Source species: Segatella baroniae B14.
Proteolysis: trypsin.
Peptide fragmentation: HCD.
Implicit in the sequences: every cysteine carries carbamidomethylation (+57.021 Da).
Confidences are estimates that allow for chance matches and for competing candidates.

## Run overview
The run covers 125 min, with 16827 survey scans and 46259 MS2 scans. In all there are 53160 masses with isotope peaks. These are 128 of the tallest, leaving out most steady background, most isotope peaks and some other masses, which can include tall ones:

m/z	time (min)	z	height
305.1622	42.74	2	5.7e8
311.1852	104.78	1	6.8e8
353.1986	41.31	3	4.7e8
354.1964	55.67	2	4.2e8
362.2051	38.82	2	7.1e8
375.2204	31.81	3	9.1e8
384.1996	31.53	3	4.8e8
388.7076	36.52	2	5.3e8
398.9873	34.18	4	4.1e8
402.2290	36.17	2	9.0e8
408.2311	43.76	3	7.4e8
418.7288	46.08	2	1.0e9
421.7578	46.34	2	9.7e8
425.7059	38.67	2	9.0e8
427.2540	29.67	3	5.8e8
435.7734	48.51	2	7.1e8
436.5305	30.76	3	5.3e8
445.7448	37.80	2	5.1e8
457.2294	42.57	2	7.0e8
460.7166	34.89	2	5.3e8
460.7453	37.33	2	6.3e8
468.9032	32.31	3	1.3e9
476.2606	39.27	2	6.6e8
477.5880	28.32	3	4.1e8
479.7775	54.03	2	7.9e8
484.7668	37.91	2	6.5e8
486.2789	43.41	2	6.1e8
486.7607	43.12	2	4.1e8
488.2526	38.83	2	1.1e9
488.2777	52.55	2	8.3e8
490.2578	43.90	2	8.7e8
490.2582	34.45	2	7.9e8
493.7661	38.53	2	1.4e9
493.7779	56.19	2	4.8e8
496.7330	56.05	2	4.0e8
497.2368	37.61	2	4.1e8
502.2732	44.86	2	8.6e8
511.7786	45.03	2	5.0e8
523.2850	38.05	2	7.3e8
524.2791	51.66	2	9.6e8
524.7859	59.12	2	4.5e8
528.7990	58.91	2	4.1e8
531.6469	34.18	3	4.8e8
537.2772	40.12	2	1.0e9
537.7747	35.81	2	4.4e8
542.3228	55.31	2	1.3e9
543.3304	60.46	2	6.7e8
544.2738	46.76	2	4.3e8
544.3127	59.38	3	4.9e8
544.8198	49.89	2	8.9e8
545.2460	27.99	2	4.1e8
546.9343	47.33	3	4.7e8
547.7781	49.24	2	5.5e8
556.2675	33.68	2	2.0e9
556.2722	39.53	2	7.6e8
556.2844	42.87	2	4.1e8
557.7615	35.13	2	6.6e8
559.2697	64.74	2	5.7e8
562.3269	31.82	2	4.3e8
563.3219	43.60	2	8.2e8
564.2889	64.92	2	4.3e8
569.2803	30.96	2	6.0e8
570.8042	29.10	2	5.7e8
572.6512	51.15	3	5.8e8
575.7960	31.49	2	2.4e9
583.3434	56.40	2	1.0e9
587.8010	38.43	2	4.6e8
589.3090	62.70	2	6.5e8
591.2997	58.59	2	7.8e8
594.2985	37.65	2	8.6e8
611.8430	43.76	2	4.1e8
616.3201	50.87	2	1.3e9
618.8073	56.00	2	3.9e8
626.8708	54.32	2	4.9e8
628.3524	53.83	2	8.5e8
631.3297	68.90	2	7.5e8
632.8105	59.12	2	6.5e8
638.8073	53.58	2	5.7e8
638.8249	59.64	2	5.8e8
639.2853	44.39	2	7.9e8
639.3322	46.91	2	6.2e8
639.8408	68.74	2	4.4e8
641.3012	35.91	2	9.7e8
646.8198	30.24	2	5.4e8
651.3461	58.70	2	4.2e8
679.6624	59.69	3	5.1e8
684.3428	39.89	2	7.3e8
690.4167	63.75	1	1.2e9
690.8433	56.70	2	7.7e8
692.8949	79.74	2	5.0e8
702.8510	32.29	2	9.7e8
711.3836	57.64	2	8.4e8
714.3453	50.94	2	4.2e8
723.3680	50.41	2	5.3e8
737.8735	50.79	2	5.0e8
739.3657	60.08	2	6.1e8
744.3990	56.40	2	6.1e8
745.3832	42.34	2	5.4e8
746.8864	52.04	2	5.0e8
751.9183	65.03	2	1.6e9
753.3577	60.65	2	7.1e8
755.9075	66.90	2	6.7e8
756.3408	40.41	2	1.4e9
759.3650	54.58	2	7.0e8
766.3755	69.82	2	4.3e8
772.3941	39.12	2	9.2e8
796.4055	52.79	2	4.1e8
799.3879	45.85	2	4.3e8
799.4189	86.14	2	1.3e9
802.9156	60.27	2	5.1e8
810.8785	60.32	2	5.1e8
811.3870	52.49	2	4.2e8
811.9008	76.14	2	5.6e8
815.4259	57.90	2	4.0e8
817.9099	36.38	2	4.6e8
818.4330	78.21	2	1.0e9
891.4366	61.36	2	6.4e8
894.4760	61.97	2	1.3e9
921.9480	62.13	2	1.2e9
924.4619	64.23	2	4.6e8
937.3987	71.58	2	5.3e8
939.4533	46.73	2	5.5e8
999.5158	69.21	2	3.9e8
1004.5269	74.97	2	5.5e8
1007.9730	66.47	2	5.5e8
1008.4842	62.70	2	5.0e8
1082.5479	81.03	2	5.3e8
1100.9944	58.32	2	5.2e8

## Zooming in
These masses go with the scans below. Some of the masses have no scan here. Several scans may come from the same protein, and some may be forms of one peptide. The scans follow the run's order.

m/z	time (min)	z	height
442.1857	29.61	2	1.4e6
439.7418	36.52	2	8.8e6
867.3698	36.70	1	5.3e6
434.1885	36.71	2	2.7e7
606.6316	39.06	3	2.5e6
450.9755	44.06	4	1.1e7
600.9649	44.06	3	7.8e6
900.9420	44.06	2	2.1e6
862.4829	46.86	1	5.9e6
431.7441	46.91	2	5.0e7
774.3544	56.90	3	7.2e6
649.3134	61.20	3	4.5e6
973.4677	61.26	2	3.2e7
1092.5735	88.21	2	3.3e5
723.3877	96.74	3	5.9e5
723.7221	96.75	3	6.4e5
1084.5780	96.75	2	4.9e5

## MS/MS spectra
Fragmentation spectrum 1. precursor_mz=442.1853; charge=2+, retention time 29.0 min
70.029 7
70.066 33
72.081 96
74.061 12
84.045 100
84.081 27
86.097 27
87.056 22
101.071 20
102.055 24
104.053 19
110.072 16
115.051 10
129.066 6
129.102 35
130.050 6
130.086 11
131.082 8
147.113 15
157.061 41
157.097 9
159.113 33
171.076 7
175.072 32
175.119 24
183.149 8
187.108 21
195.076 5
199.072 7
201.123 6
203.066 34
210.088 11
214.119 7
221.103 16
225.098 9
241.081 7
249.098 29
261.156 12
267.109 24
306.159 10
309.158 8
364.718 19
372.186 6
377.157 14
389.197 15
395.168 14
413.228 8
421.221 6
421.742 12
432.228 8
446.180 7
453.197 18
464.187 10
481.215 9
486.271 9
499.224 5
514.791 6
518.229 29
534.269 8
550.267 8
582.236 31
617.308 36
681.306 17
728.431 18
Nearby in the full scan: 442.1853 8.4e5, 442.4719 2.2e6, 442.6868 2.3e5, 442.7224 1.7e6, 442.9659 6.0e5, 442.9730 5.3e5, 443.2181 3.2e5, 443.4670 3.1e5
Matched peaks:
immonium E-18: 84.05
immonium V: 72.08
y5-64: 617.31
b2: 203.07
a2: 175.07
y4: 582.24
immonium E: 102.06
y1: 175.12
immonium M: 104.05
y3: 453.20
y5: 681.31
y3-64: 389.20
y2: 306.16
Top hit: SDVEM[+15.9949]MR - highly likely, 85%; or SDVEMM[+15.9949]R - less likely, 10%
Localization is not certain.
Protein: Peptidyl-prolyl cis-trans isomerase family protein (PBR_2815, D8DZV4, Segatella baroniae)

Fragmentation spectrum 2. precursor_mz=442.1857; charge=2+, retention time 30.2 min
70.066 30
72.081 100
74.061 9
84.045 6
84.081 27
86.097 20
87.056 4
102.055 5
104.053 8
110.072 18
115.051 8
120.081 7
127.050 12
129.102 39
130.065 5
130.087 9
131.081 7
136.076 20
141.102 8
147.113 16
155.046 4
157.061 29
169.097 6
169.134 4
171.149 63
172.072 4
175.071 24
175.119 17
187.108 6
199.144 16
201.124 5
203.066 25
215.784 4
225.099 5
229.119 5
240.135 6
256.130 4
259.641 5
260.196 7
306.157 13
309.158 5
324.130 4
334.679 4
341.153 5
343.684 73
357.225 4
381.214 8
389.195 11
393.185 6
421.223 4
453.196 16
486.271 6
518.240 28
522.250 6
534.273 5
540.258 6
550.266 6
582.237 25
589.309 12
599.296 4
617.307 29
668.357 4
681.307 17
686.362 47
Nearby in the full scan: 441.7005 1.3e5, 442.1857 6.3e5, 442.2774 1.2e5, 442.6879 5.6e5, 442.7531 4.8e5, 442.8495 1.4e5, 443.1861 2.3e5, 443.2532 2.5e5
The same precursor as scan 1. Recurring here: scan 1's b2, y1, y2, y3, y4 and y5.
Matched peaks:
immonium V: 72.08
y5-64: 617.31
y4-64: 518.24
b2: 203.07
y4: 582.24
a2: 175.07
y1: 175.12
y5: 681.31
y3: 453.20
y2: 306.16
y3-64: 389.20
immonium M: 104.05
immonium E-18: 84.05
y5(2+): 341.15
immonium E: 102.06
y5-64(2+): 309.16
Top hit: SDVEM[+15.9949]MR - highly likely, 90%; or SDVEMM[+15.9949]R - less likely, 10%
Localization is not certain.
Protein: Peptidyl-prolyl cis-trans isomerase family protein (PBR_2815, D8DZV4, Segatella baroniae)

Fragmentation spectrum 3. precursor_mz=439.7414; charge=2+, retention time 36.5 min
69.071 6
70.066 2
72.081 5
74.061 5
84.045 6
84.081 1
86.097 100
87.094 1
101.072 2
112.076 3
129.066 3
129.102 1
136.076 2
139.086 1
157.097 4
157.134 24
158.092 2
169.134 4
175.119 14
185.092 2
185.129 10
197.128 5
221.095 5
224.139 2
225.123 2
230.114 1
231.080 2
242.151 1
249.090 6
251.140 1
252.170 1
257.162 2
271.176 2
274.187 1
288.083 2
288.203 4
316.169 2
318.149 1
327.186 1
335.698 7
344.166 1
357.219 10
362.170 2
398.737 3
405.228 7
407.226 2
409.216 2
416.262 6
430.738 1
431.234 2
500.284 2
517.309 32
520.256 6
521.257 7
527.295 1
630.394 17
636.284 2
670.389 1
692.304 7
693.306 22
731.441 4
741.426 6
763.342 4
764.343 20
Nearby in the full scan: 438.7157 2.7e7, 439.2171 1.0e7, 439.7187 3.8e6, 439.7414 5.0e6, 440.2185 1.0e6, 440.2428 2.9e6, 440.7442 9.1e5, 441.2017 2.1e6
Matched peaks:
immonium L/I: 86.10
y4: 517.31
y5: 630.39
y1: 175.12
y6-18(2+): 357.22
b2: 249.09
y3: 416.26
immonium Q-17: 84.05
a2: 221.10
immonium T: 74.06
y2: 288.20
y6: 731.44
b3: 362.17
b2-18: 231.08
y1-17: 158.09
y2-17: 271.18
b2-64: 185.09
immonium Q: 101.07
y4-17: 500.28
precursor-18(2+): 430.74
int. TQ: 230.11
b3-18: 344.17
Top hit: M[+15.9949]TITQIR - almost certain, 99%
Protein: Peptidyl-prolyl cis-trans isomerase family protein (PBR_2815, D8DZV4, Segatella baroniae)
Likely co-fragmented peptide: IAGDDMVR [z=2] - b2 185.13, b3 242.15, y2 274.19, y3 405.23, y4 520.26, y6 692.30, y7 763.34

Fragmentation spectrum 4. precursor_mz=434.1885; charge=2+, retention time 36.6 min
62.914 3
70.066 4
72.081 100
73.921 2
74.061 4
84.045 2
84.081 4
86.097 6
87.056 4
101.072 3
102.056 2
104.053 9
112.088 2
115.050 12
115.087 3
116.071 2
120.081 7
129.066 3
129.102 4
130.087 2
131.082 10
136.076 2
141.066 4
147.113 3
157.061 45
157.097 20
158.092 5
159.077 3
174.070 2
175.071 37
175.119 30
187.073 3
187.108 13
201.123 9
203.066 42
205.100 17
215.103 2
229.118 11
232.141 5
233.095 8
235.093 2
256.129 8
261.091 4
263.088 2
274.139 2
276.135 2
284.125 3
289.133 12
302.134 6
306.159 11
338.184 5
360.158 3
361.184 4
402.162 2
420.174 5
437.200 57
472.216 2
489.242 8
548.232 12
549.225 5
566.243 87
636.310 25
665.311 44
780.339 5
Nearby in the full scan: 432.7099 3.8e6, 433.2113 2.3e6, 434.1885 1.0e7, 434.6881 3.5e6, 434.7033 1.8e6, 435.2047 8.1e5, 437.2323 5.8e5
Compared with scan 1, this peptide measures about 15.99 Da lighter. The peaks in common include that scan's b2, y1 and y2. Moved by the same mass: that scan's y3 to 437.20, y4 to 566.24, y5 to 665.31.
Matched peaks:
immonium V: 72.08
y4: 566.24
y3: 437.20
y5: 665.31
b2: 203.07
a2: 175.07
y1: 175.12
int. DV-28: 187.11
y2-17: 289.13
y4-18: 548.23
y2: 306.16
int. VE: 229.12
int. VE-28: 201.12
immonium M: 104.05
int. EM-28: 233.10
b3: 302.13
y3-17: 420.17
y1-17: 158.09
y6: 780.34
int. EM: 261.09
int. VEM: 360.16
b3-18: 284.13
a3: 274.14
immonium E-18: 84.05
int. MM-28: 235.09
int. DV: 215.10
immonium R-17: 112.09
int. MM: 263.09
immonium E: 102.06
Top hit: SDVEMMR - almost certain, 99%
Protein: Peptidyl-prolyl cis-trans isomerase family protein (PBR_2815, D8DZV4, Segatella baroniae)

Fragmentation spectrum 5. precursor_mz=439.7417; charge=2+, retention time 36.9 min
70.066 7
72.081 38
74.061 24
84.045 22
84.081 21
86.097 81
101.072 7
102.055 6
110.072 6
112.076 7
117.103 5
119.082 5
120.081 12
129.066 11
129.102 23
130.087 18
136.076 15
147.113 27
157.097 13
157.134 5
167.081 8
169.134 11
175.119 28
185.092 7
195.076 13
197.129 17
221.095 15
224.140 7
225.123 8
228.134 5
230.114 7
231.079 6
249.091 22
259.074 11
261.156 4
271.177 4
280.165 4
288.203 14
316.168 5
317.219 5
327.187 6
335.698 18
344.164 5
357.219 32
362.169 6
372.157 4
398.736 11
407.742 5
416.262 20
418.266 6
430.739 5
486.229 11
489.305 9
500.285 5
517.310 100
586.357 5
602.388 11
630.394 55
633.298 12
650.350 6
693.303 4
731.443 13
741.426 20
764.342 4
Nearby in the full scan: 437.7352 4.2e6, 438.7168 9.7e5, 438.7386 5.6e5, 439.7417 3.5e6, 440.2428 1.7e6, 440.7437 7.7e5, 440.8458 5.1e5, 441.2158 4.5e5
Same precursor as scan 3 and at about the same time. Shared peaks include that scan's b2, y1, y2, y3, y4, y5 and y6.
Matched peaks:
y4: 517.31
immonium L/I: 86.10
y5: 630.39
y6-18(2+): 357.22
y1: 175.12
immonium T: 74.06
b2: 249.09
immonium Q-17: 84.05
y3: 416.26
a2: 221.10
y2: 288.20
y6: 731.44
immonium Q: 101.07
b2-64: 185.09
int. TQ: 230.11
b2-18: 231.08
precursor-18(2+): 430.74
precursor-64(2+): 407.74
b3-18: 344.16
y4-17: 500.29
y2-17: 271.18
Top hit: M[+15.9949]TITQIR - almost certain, 99%
Protein: Peptidyl-prolyl cis-trans isomerase family protein (PBR_2815, D8DZV4, Segatella baroniae)

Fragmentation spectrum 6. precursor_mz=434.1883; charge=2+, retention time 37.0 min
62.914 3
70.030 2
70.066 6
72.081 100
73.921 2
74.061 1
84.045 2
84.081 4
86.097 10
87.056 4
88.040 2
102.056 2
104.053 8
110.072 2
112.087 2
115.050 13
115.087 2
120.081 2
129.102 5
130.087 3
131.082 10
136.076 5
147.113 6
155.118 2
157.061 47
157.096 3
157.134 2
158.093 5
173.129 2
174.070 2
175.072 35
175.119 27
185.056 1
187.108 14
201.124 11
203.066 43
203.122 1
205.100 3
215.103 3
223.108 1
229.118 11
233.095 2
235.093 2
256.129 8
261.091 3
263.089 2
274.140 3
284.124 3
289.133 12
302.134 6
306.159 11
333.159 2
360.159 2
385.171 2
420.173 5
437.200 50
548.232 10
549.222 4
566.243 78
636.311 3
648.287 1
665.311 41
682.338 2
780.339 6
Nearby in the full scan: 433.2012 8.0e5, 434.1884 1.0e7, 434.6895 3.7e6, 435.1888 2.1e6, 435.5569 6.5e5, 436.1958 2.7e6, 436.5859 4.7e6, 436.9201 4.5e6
The same precursor as scan 4 and at about the same time. Shared peaks include that scan's b2, b3, y1, y2, y3, y4, y5 and y6.
Matched peaks:
immonium V: 72.08
y4: 566.24
y3: 437.20
b2: 203.07
y5: 665.31
a2: 175.07
y1: 175.12
int. DV-28: 187.11
y2-17: 289.13
y2: 306.16
int. VE-28: 201.12
int. VE: 229.12
y4-18: 548.23
immonium M: 104.05
b3: 302.13
y6: 780.34
y1-17: 158.09
y3-17: 420.17
int. EM: 261.09
b3-18: 284.12
int. DV: 215.10
a3: 274.14
immonium D: 88.04
int. VEM: 360.16
int. EM-28: 233.10
immonium E: 102.06
int. MM-28: 235.09
int. MM: 263.09
immonium R-17: 112.09
y5(2+): 333.16
immonium E-18: 84.05
b2-18: 185.06
y5-17: 648.29
Top hit: SDVEMMR - almost certain, 99%
Protein: Peptidyl-prolyl cis-trans isomerase family protein (PBR_2815, D8DZV4, Segatella baroniae)

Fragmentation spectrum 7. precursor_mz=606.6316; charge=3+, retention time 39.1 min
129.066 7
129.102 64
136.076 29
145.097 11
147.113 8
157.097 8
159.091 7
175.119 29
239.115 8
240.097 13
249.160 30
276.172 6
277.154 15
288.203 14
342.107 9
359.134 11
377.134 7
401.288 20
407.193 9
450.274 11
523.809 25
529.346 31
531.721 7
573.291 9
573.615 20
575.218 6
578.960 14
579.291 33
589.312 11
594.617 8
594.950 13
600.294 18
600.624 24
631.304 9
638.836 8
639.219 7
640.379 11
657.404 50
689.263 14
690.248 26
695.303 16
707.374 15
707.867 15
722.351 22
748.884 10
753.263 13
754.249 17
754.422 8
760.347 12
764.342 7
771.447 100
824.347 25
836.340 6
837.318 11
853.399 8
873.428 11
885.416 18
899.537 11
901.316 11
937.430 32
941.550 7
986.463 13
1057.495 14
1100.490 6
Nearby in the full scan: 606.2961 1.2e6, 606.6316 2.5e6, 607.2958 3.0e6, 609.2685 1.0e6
Matched peaks:
y6: 771.45
y5: 657.40
y4: 529.35
y1: 175.12
y8(2+): 523.81
precursor-17(3+): 600.62
y3: 401.29
precursor-18(3+): 600.29
b6-17: 754.25
y2: 288.20
b6-18: 753.26
b2-17: 240.10
y5-17: 640.38
y7: 899.54
b7-17: 901.32
y7(2+): 450.27
y10(2+): 638.84
b2-18: 239.12
y6-17: 754.42
b6-18(2+): 377.13
b5-17: 639.22
int. FK: 276.17
Top hit: QQM[+15.9949]HDDFKNQQLIR selected as M+1 - almost certain, 98%
Protein: Peptidyl-prolyl cis-trans isomerase family protein (PBR_2815, D8DZV4, Segatella baroniae)

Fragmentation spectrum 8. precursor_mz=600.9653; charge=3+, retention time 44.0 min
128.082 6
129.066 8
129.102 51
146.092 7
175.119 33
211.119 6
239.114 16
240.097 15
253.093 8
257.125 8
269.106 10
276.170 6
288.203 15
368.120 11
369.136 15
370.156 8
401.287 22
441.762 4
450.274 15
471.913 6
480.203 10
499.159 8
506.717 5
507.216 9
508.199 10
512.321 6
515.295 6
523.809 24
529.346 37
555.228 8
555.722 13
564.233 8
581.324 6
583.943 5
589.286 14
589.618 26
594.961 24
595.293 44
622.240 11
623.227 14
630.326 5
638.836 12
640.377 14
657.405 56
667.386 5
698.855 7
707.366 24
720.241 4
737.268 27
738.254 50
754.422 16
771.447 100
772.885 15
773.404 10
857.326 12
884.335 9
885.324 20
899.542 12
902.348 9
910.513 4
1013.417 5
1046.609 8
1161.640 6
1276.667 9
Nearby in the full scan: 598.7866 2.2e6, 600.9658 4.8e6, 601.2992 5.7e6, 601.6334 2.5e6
Matched peaks:
y6: 771.45
y5: 657.41
b6-17: 738.25
precursor-17(3+): 595.29
y4: 529.35
y1: 175.12
b6-18: 737.27
y11(2+): 707.37
precursor-18(3+): 594.96
y8(2+): 523.81
y3: 401.29
b7-17: 885.32
y6-17: 754.42
b2-18: 239.11
b6-18(2+): 369.14
y2: 288.20
y12(2+): 772.89
y7(2+): 450.27
b2-17: 240.10
b5-17: 623.23
y5-17: 640.38
y10(2+): 638.84
y7: 899.54
b5-18: 622.24
int. HDD: 368.12
int. MH: 269.11
b4-17: 508.20
b4-18: 507.22
b7-18: 884.34
y10: 1276.67
b7: 902.35
int. MHDD: 499.16
b3-18: 370.16
b2: 257.13
y8: 1046.61
int. HD: 253.09
b9-17(2+): 564.23
y11-17(2+): 698.86
y9(2+): 581.32
y11(3+): 471.91
int. FK: 276.17
y4-17: 512.32
y9: 1161.64
y8-17(2+): 515.30
b8-17: 1013.42
b8-18(2+): 506.72
y10-17(2+): 630.33
y7-17(2+): 441.76
Top hit: QQMHDDFKNQQLIR - almost certain, 99%
Protein: Peptidyl-prolyl cis-trans isomerase family protein (PBR_2815, D8DZV4, Segatella baroniae)

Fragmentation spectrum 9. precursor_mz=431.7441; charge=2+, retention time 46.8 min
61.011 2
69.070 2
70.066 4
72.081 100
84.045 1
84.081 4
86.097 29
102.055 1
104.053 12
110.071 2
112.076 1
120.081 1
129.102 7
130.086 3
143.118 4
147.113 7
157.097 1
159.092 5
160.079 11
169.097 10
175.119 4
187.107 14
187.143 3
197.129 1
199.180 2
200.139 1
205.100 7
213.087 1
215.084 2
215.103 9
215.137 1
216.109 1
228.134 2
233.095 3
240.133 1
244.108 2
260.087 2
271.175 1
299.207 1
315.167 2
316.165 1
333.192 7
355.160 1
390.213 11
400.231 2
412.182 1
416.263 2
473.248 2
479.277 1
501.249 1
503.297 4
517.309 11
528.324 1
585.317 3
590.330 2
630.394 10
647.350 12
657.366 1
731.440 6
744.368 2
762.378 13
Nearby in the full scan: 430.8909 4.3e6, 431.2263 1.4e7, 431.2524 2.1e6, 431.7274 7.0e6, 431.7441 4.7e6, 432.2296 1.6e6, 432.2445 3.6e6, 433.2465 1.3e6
Relative to scan 3, the neutral mass is about 15.99 Da lighter. Recurring here: that scan's y1, y3, y4, y5 and y6. Shifted by that mass: that scan's b2 to 233.10.
Matched peaks:
immonium L/I: 86.10
immonium M: 104.05
y4: 517.31
y5: 630.39
a2: 205.10
y6: 731.44
y1: 175.12
b2: 233.10
y3: 416.26
b2-18: 215.08
immonium Q-17: 84.05
y2-17: 271.18
Top hit: MTITQIR - almost certain, 99%
Protein: Peptidyl-prolyl cis-trans isomerase family protein (PBR_2815, D8DZV4, Segatella baroniae)
Likely co-fragmented peptide: VDGSLGWK [z=2] - y1 147.11, b2 215.10, y2 333.19, y3 390.21, y4 503.30, y5 590.33, y6 647.35, y7 762.38

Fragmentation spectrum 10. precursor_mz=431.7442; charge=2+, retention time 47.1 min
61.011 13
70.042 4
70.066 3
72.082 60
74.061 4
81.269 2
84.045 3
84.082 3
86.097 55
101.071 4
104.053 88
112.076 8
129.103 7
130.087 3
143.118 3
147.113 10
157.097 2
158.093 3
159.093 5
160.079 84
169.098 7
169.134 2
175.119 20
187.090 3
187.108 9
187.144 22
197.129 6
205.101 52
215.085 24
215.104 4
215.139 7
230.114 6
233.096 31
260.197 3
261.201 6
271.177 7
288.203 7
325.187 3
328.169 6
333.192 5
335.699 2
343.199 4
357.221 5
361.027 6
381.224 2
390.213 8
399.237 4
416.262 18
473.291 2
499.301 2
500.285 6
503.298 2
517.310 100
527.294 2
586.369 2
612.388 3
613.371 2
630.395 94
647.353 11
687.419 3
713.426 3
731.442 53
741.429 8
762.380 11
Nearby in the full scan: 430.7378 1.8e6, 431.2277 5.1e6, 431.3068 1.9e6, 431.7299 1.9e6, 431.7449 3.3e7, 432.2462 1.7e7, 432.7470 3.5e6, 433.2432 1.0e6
The same precursor as scan 9 and at about the same time. The peaks in common include scan 9's b2, y1, y3, y4, y5 and y6.
Matched peaks:
y4: 517.31
y5: 630.40
immonium M: 104.05
immonium L/I: 86.10
y6: 731.44
a2: 205.10
b2: 233.10
b2-18: 215.09
int. TI-28: 187.14
y1: 175.12
y3: 416.26
y2: 288.20
int. TI: 215.14
y2-17: 271.18
int. TI-18: 197.13
int. TQ: 230.11
b3-18: 328.17
y4-17: 500.29
y6-18(2+): 357.22
immonium Q: 101.07
immonium T: 74.06
y3-17: 399.24
int. ITQ: 343.20
y1-17: 158.09
int. ITQ-18: 325.19
y6-18: 713.43
y5-18: 612.39
immonium Q-17: 84.05
y5-17: 613.37
y4-18: 499.30
Top hit: MTITQIR - almost certain, 99%
Protein: Peptidyl-prolyl cis-trans isomerase family protein (PBR_2815, D8DZV4, Segatella baroniae)
Likely co-fragmented peptide: VDGSLGWK [z=2] - y1 147.11, b2 215.10, y2 333.19, y3 390.21, y4 503.30, y6 647.35, y7 762.38

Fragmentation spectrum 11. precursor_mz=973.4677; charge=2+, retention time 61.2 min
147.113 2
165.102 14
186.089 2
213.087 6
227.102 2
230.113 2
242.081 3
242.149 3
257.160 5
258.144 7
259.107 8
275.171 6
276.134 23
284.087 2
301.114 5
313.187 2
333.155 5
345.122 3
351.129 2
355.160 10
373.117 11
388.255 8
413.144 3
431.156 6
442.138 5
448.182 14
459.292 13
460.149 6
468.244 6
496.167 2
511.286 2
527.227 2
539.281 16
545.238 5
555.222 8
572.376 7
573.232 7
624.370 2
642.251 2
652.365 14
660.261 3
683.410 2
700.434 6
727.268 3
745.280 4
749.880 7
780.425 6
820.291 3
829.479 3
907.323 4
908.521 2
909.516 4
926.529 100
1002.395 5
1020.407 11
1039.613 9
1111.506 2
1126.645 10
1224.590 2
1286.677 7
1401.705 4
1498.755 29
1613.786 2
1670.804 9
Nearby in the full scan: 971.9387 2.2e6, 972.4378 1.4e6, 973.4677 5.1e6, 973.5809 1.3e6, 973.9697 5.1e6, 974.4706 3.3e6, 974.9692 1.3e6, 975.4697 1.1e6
Matched peaks:
y8: 926.53
y13: 1498.76
b2: 276.13
int. PEQLA: 539.28
b4: 448.18
int. PEQLAI: 652.37
y4: 459.29
int. PDC: 373.12
b9: 1020.41
int. PEQ: 355.16
y10: 1126.65
y15: 1670.80
y9: 1039.61
b2-17: 259.11
y3: 388.26
y2-17: 258.14
y11: 1286.68
y5: 572.38
y13(2+): 749.88
int. PDCSI: 573.23
y2: 275.17
int. PDCS: 460.15
b4-17: 431.16
y6: 700.43
int. DP: 213.09
int. IPEQ: 468.24
b3: 333.16
b5: 545.24
int. QGD: 301.11
b9-18: 1002.40
y2-18: 257.16
y12: 1401.71
b8: 907.32
b7: 820.29
int. QL: 242.15
b6: 660.26
y7: 829.48
y8-18: 908.52
b5-18: 527.23
y6-17: 683.41
y1: 147.11
int. PE: 227.10
int. QLA: 313.19
b6-18: 642.25
int. QG: 186.09
y14: 1613.79
Top hit: FQGDPDCSIPEQLAIQK - almost certain, 99%
Protein: Peptidyl-prolyl cis-trans isomerase family protein (PBR_2815, D8DZV4, Segatella baroniae)

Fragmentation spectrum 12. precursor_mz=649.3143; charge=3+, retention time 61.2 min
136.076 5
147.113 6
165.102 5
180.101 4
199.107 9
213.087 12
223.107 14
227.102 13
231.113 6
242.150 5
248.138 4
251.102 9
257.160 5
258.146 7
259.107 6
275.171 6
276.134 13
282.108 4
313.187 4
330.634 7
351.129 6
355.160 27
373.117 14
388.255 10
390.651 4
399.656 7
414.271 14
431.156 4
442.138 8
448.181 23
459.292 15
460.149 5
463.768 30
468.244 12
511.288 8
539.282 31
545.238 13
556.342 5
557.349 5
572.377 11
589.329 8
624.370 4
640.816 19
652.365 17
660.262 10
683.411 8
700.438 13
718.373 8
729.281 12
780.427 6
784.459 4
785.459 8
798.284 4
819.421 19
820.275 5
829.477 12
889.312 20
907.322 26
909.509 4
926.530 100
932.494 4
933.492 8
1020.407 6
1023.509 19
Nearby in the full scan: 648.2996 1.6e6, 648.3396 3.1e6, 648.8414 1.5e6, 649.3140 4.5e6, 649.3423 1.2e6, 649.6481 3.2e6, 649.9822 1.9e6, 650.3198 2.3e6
Same neutral mass as scan 11, in a different charge state and at about the same time. Recurring here: scan 11's y1, y2, y3, y4, y5, y6, y7 and y8.
Matched peaks:
y8: 926.53
int. PEQLA: 539.28
y8(2+): 463.77
int. PEQ: 355.16
b8: 907.32
b4: 448.18
b8-18: 889.31
int. PEQLAI: 652.37
y4: 459.29
int. PDC: 373.12
int. PE: 227.10
y6: 700.44
b2: 276.13
b5: 545.24
int. IPEQ: 468.24
y7: 829.48
int. DP: 213.09
y5: 572.38
b6: 660.26
y3: 388.26
int. PE-28: 199.11
y6-17: 683.41
y2-17: 258.15
y2: 275.17
b9: 1020.41
b2-17: 259.11
y1: 147.11
int. PDCS: 460.15
int. QL: 242.15
y2-18: 257.16
a2: 248.14
int. QLA: 313.19
y8-17: 909.51
b4-17: 431.16
Top hit: FQGDPDCSIPEQLAIQK - almost certain, 99%
Protein: Peptidyl-prolyl cis-trans isomerase family protein (PBR_2815, D8DZV4, Segatella baroniae)
Likely co-fragmented peptide: QFGFTETELAR [z=2] - y5 589.33, y6 718.37, y7 819.42, y9 1023.51

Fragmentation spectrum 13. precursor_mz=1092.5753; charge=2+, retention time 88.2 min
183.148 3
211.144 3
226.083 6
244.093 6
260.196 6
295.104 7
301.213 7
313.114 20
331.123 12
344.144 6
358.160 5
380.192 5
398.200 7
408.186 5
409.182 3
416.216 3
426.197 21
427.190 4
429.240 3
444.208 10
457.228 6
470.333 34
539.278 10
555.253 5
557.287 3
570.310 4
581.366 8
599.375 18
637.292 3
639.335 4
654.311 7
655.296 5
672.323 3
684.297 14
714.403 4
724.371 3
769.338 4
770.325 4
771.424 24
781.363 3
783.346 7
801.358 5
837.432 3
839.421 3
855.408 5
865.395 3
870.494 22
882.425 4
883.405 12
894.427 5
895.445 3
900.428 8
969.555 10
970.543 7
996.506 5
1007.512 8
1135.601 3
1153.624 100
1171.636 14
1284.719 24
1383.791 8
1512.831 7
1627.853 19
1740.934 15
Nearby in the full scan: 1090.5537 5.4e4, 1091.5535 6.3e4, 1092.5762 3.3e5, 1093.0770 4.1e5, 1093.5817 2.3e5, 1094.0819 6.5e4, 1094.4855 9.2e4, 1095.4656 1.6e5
Matched peaks:
y10-18: 1153.62
y4: 470.33
y7: 771.42
y11: 1284.72
y8: 870.49
b4-18: 426.20
b3-18: 313.11
y14: 1627.85
y5: 599.38
y15: 1740.93
y10: 1171.64
b3: 331.12
b8-17: 883.41
y9: 969.56
b5-18: 539.28
b4: 444.21
y5-18: 581.37
y12: 1383.79
b8: 900.43
b7-18: 783.35
b6-18: 654.31
y13: 1512.83
int. IDEV: 457.23
b2-18: 226.08
int. DEV: 344.14
y2: 260.20
b2: 244.09
b7: 801.36
int. IDE: 358.16
b6-17: 655.30
b8-18: 882.43
y6: 714.40
int. PI: 211.14
b5: 557.29
a4: 416.22
int. PI-28: 183.15
b6: 672.32
Top hit: ENSIIDEVIW[+15.9949]VVGDEPILK - highly likely, 90%
Protein: Peptidyl-prolyl cis-trans isomerase family protein (PBR_2815, D8DZV4, Segatella baroniae)

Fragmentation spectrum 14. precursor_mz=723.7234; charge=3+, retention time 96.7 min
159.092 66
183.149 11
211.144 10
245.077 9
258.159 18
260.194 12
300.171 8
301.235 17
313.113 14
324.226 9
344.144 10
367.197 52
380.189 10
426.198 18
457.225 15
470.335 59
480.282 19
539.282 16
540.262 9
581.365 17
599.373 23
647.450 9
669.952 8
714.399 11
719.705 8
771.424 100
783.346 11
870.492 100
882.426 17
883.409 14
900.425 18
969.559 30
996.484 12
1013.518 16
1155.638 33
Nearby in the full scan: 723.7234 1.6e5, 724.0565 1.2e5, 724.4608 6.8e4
Matched peaks:
y7: 771.42
y8: 870.49
immonium W: 159.09
y4: 470.34
y10: 1155.64
y9: 969.56
y5: 599.37
b4-18: 426.20
b8: 900.43
y5-18: 581.37
b8-18: 882.43
b5-18: 539.28
b9: 1013.52
int. IDEV: 457.23
b8-17: 883.41
b3-18: 313.11
b9-17: 996.48
y2: 260.19
y6: 714.40
b7-18: 783.35
int. PI-28: 183.15
int. DEV: 344.14
int. PI: 211.14
b5-17: 540.26
int. PIL: 324.23
int. DE: 245.08
int. IW: 300.17
Top hit: ENSIIDEVIWVVGDEPILK selected as M+1 - almost certain, 99%
Protein: Peptidyl-prolyl cis-trans isomerase family protein (PBR_2815, D8DZV4, Segatella baroniae)

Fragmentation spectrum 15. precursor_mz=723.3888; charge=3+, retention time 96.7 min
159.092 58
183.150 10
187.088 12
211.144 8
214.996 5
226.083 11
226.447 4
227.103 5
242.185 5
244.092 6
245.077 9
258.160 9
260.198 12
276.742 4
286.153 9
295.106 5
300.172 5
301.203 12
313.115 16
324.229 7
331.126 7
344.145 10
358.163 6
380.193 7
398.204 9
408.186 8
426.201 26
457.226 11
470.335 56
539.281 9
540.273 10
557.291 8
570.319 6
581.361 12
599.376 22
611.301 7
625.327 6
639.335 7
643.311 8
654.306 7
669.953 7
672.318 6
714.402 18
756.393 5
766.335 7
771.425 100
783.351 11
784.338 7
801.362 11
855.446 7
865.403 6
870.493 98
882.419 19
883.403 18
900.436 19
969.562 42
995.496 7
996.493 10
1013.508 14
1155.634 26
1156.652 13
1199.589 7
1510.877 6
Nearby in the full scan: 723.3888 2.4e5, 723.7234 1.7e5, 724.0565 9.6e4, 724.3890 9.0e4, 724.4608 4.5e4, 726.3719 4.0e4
Against scan 13, this peptide measures about 15.99 Da lighter. Recurring here: scan 13's b8, y2, y4, y5, y6, y7, y8 and y9. Moved by the same mass: that scan's y10 to 1155.63.
Matched peaks:
y7: 771.43
y8: 870.49
immonium W: 159.09
y4: 470.34
y9: 969.56
y10: 1155.63
b4-18: 426.20
y5: 599.38
b8: 900.44
b8-18: 882.42
b8-17: 883.40
y6: 714.40
b3-18: 313.12
b9: 1013.51
y5-18: 581.36
y2: 260.20
b7-18: 783.35
b7: 801.36
b2-18: 226.08
int. IDEV: 457.23
int. DEV: 344.15
b9-17: 996.49
int. PI-28: 183.15
b5-17: 540.27
b5-18: 539.28
int. WV-28: 258.16
int. DE: 245.08
int. WV: 286.15
b5: 557.29
int. PI: 211.14
b9-18: 995.50
int. PIL: 324.23
b10: 1199.59
b6-18: 654.31
b3: 331.13
b7-17: 784.34
b6: 672.32
b2: 244.09
int. IDE: 358.16
int. EP: 227.10
y2-18: 242.19
int. IW: 300.17
Top hit: ENSIIDEVIWVVGDEPILK - almost certain, 99%
Protein: Peptidyl-prolyl cis-trans isomerase family protein (PBR_2815, D8DZV4, Segatella baroniae)

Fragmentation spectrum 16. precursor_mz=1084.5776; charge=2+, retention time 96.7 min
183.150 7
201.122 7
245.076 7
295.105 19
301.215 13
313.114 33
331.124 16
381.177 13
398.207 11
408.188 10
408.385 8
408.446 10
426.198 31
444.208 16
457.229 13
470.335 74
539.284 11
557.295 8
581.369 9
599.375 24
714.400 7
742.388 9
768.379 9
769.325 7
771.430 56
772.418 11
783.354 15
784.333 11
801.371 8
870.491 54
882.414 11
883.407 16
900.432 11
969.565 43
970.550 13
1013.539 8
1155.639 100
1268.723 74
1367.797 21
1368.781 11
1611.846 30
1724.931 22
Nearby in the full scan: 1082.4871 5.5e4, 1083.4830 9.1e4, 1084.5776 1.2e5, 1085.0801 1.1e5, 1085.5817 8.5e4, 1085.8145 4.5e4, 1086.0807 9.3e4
The same neutral mass as scan 15, in a different charge state and at about the same time. Shared peaks include that scan's b8, y4, y5, y6, y7, y8, y9 and y10.
Matched peaks:
y10: 1155.64
y4: 470.34
y11: 1268.72
y7: 771.43
y8: 870.49
y9: 969.57
b3-18: 313.11
b4-18: 426.20
y14: 1611.85
y5: 599.38
y15: 1724.93
y12: 1367.80
b3: 331.12
b8-17: 883.41
b4: 444.21
b7-18: 783.35
int. IDEV: 457.23
b8-18: 882.41
b7-17: 784.33
b5-18: 539.28
b8: 900.43
y5-18: 581.37
b7: 801.37
b5: 557.30
y6: 714.40
int. SI: 201.12
int. DE: 245.08
Top hit: ENSIIDEVIWVVGDEPILK - almost certain, 99%
Protein: Peptidyl-prolyl cis-trans isomerase family protein (PBR_2815, D8DZV4, Segatella baroniae)

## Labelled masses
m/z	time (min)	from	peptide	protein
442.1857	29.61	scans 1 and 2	SDVEM[+15.9949]MR (site uncertain)	Peptidyl-prolyl cis-trans isomerase family protein (D8DZV4)
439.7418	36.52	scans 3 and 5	M[+15.9949]TITQIR	Peptidyl-prolyl cis-trans isomerase family protein (D8DZV4)
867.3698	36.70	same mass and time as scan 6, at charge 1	SDVEMMR	Peptidyl-prolyl cis-trans isomerase family protein (D8DZV4)
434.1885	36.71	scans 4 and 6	SDVEMMR	Peptidyl-prolyl cis-trans isomerase family protein (D8DZV4)
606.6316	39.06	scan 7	QQM[+15.9949]HDDFKNQQLIR selected as M+1	Peptidyl-prolyl cis-trans isomerase family protein (D8DZV4)
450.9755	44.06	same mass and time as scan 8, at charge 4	QQMHDDFKNQQLIR	Peptidyl-prolyl cis-trans isomerase family protein (D8DZV4)
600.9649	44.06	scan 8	QQMHDDFKNQQLIR	Peptidyl-prolyl cis-trans isomerase family protein (D8DZV4)
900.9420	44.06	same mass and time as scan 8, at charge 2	QQMHDDFKNQQLIR	Peptidyl-prolyl cis-trans isomerase family protein (D8DZV4)
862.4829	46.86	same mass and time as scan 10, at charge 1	MTITQIR	Peptidyl-prolyl cis-trans isomerase family protein (D8DZV4)
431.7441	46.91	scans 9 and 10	MTITQIR	Peptidyl-prolyl cis-trans isomerase family protein (D8DZV4)
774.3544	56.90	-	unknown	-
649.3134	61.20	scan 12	FQGDPDCSIPEQLAIQK	Peptidyl-prolyl cis-trans isomerase family protein (D8DZV4)
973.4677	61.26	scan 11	FQGDPDCSIPEQLAIQK	Peptidyl-prolyl cis-trans isomerase family protein (D8DZV4)
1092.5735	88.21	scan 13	ENSIIDEVIW[+15.9949]VVGDEPILK	Peptidyl-prolyl cis-trans isomerase family protein (D8DZV4)
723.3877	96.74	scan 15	ENSIIDEVIWVVGDEPILK	Peptidyl-prolyl cis-trans isomerase family protein (D8DZV4)
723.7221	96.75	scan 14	ENSIIDEVIWVVGDEPILK selected as M+1	Peptidyl-prolyl cis-trans isomerase family protein (D8DZV4)
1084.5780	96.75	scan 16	ENSIIDEVIWVVGDEPILK	Peptidyl-prolyl cis-trans isomerase family protein (D8DZV4)

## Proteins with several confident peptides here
- Scans 1, 2, 3, 4, 5, 6, 7, 8, 9, 10, 11, 12, 13, 14, 15 and 16: 5 peptides of Peptidyl-prolyl cis-trans isomerase family protein (PBR_2815, D8DZV4, Segatella baroniae). These scans cover residues 57-82, 92-108 and 153-173 of its 486 residues.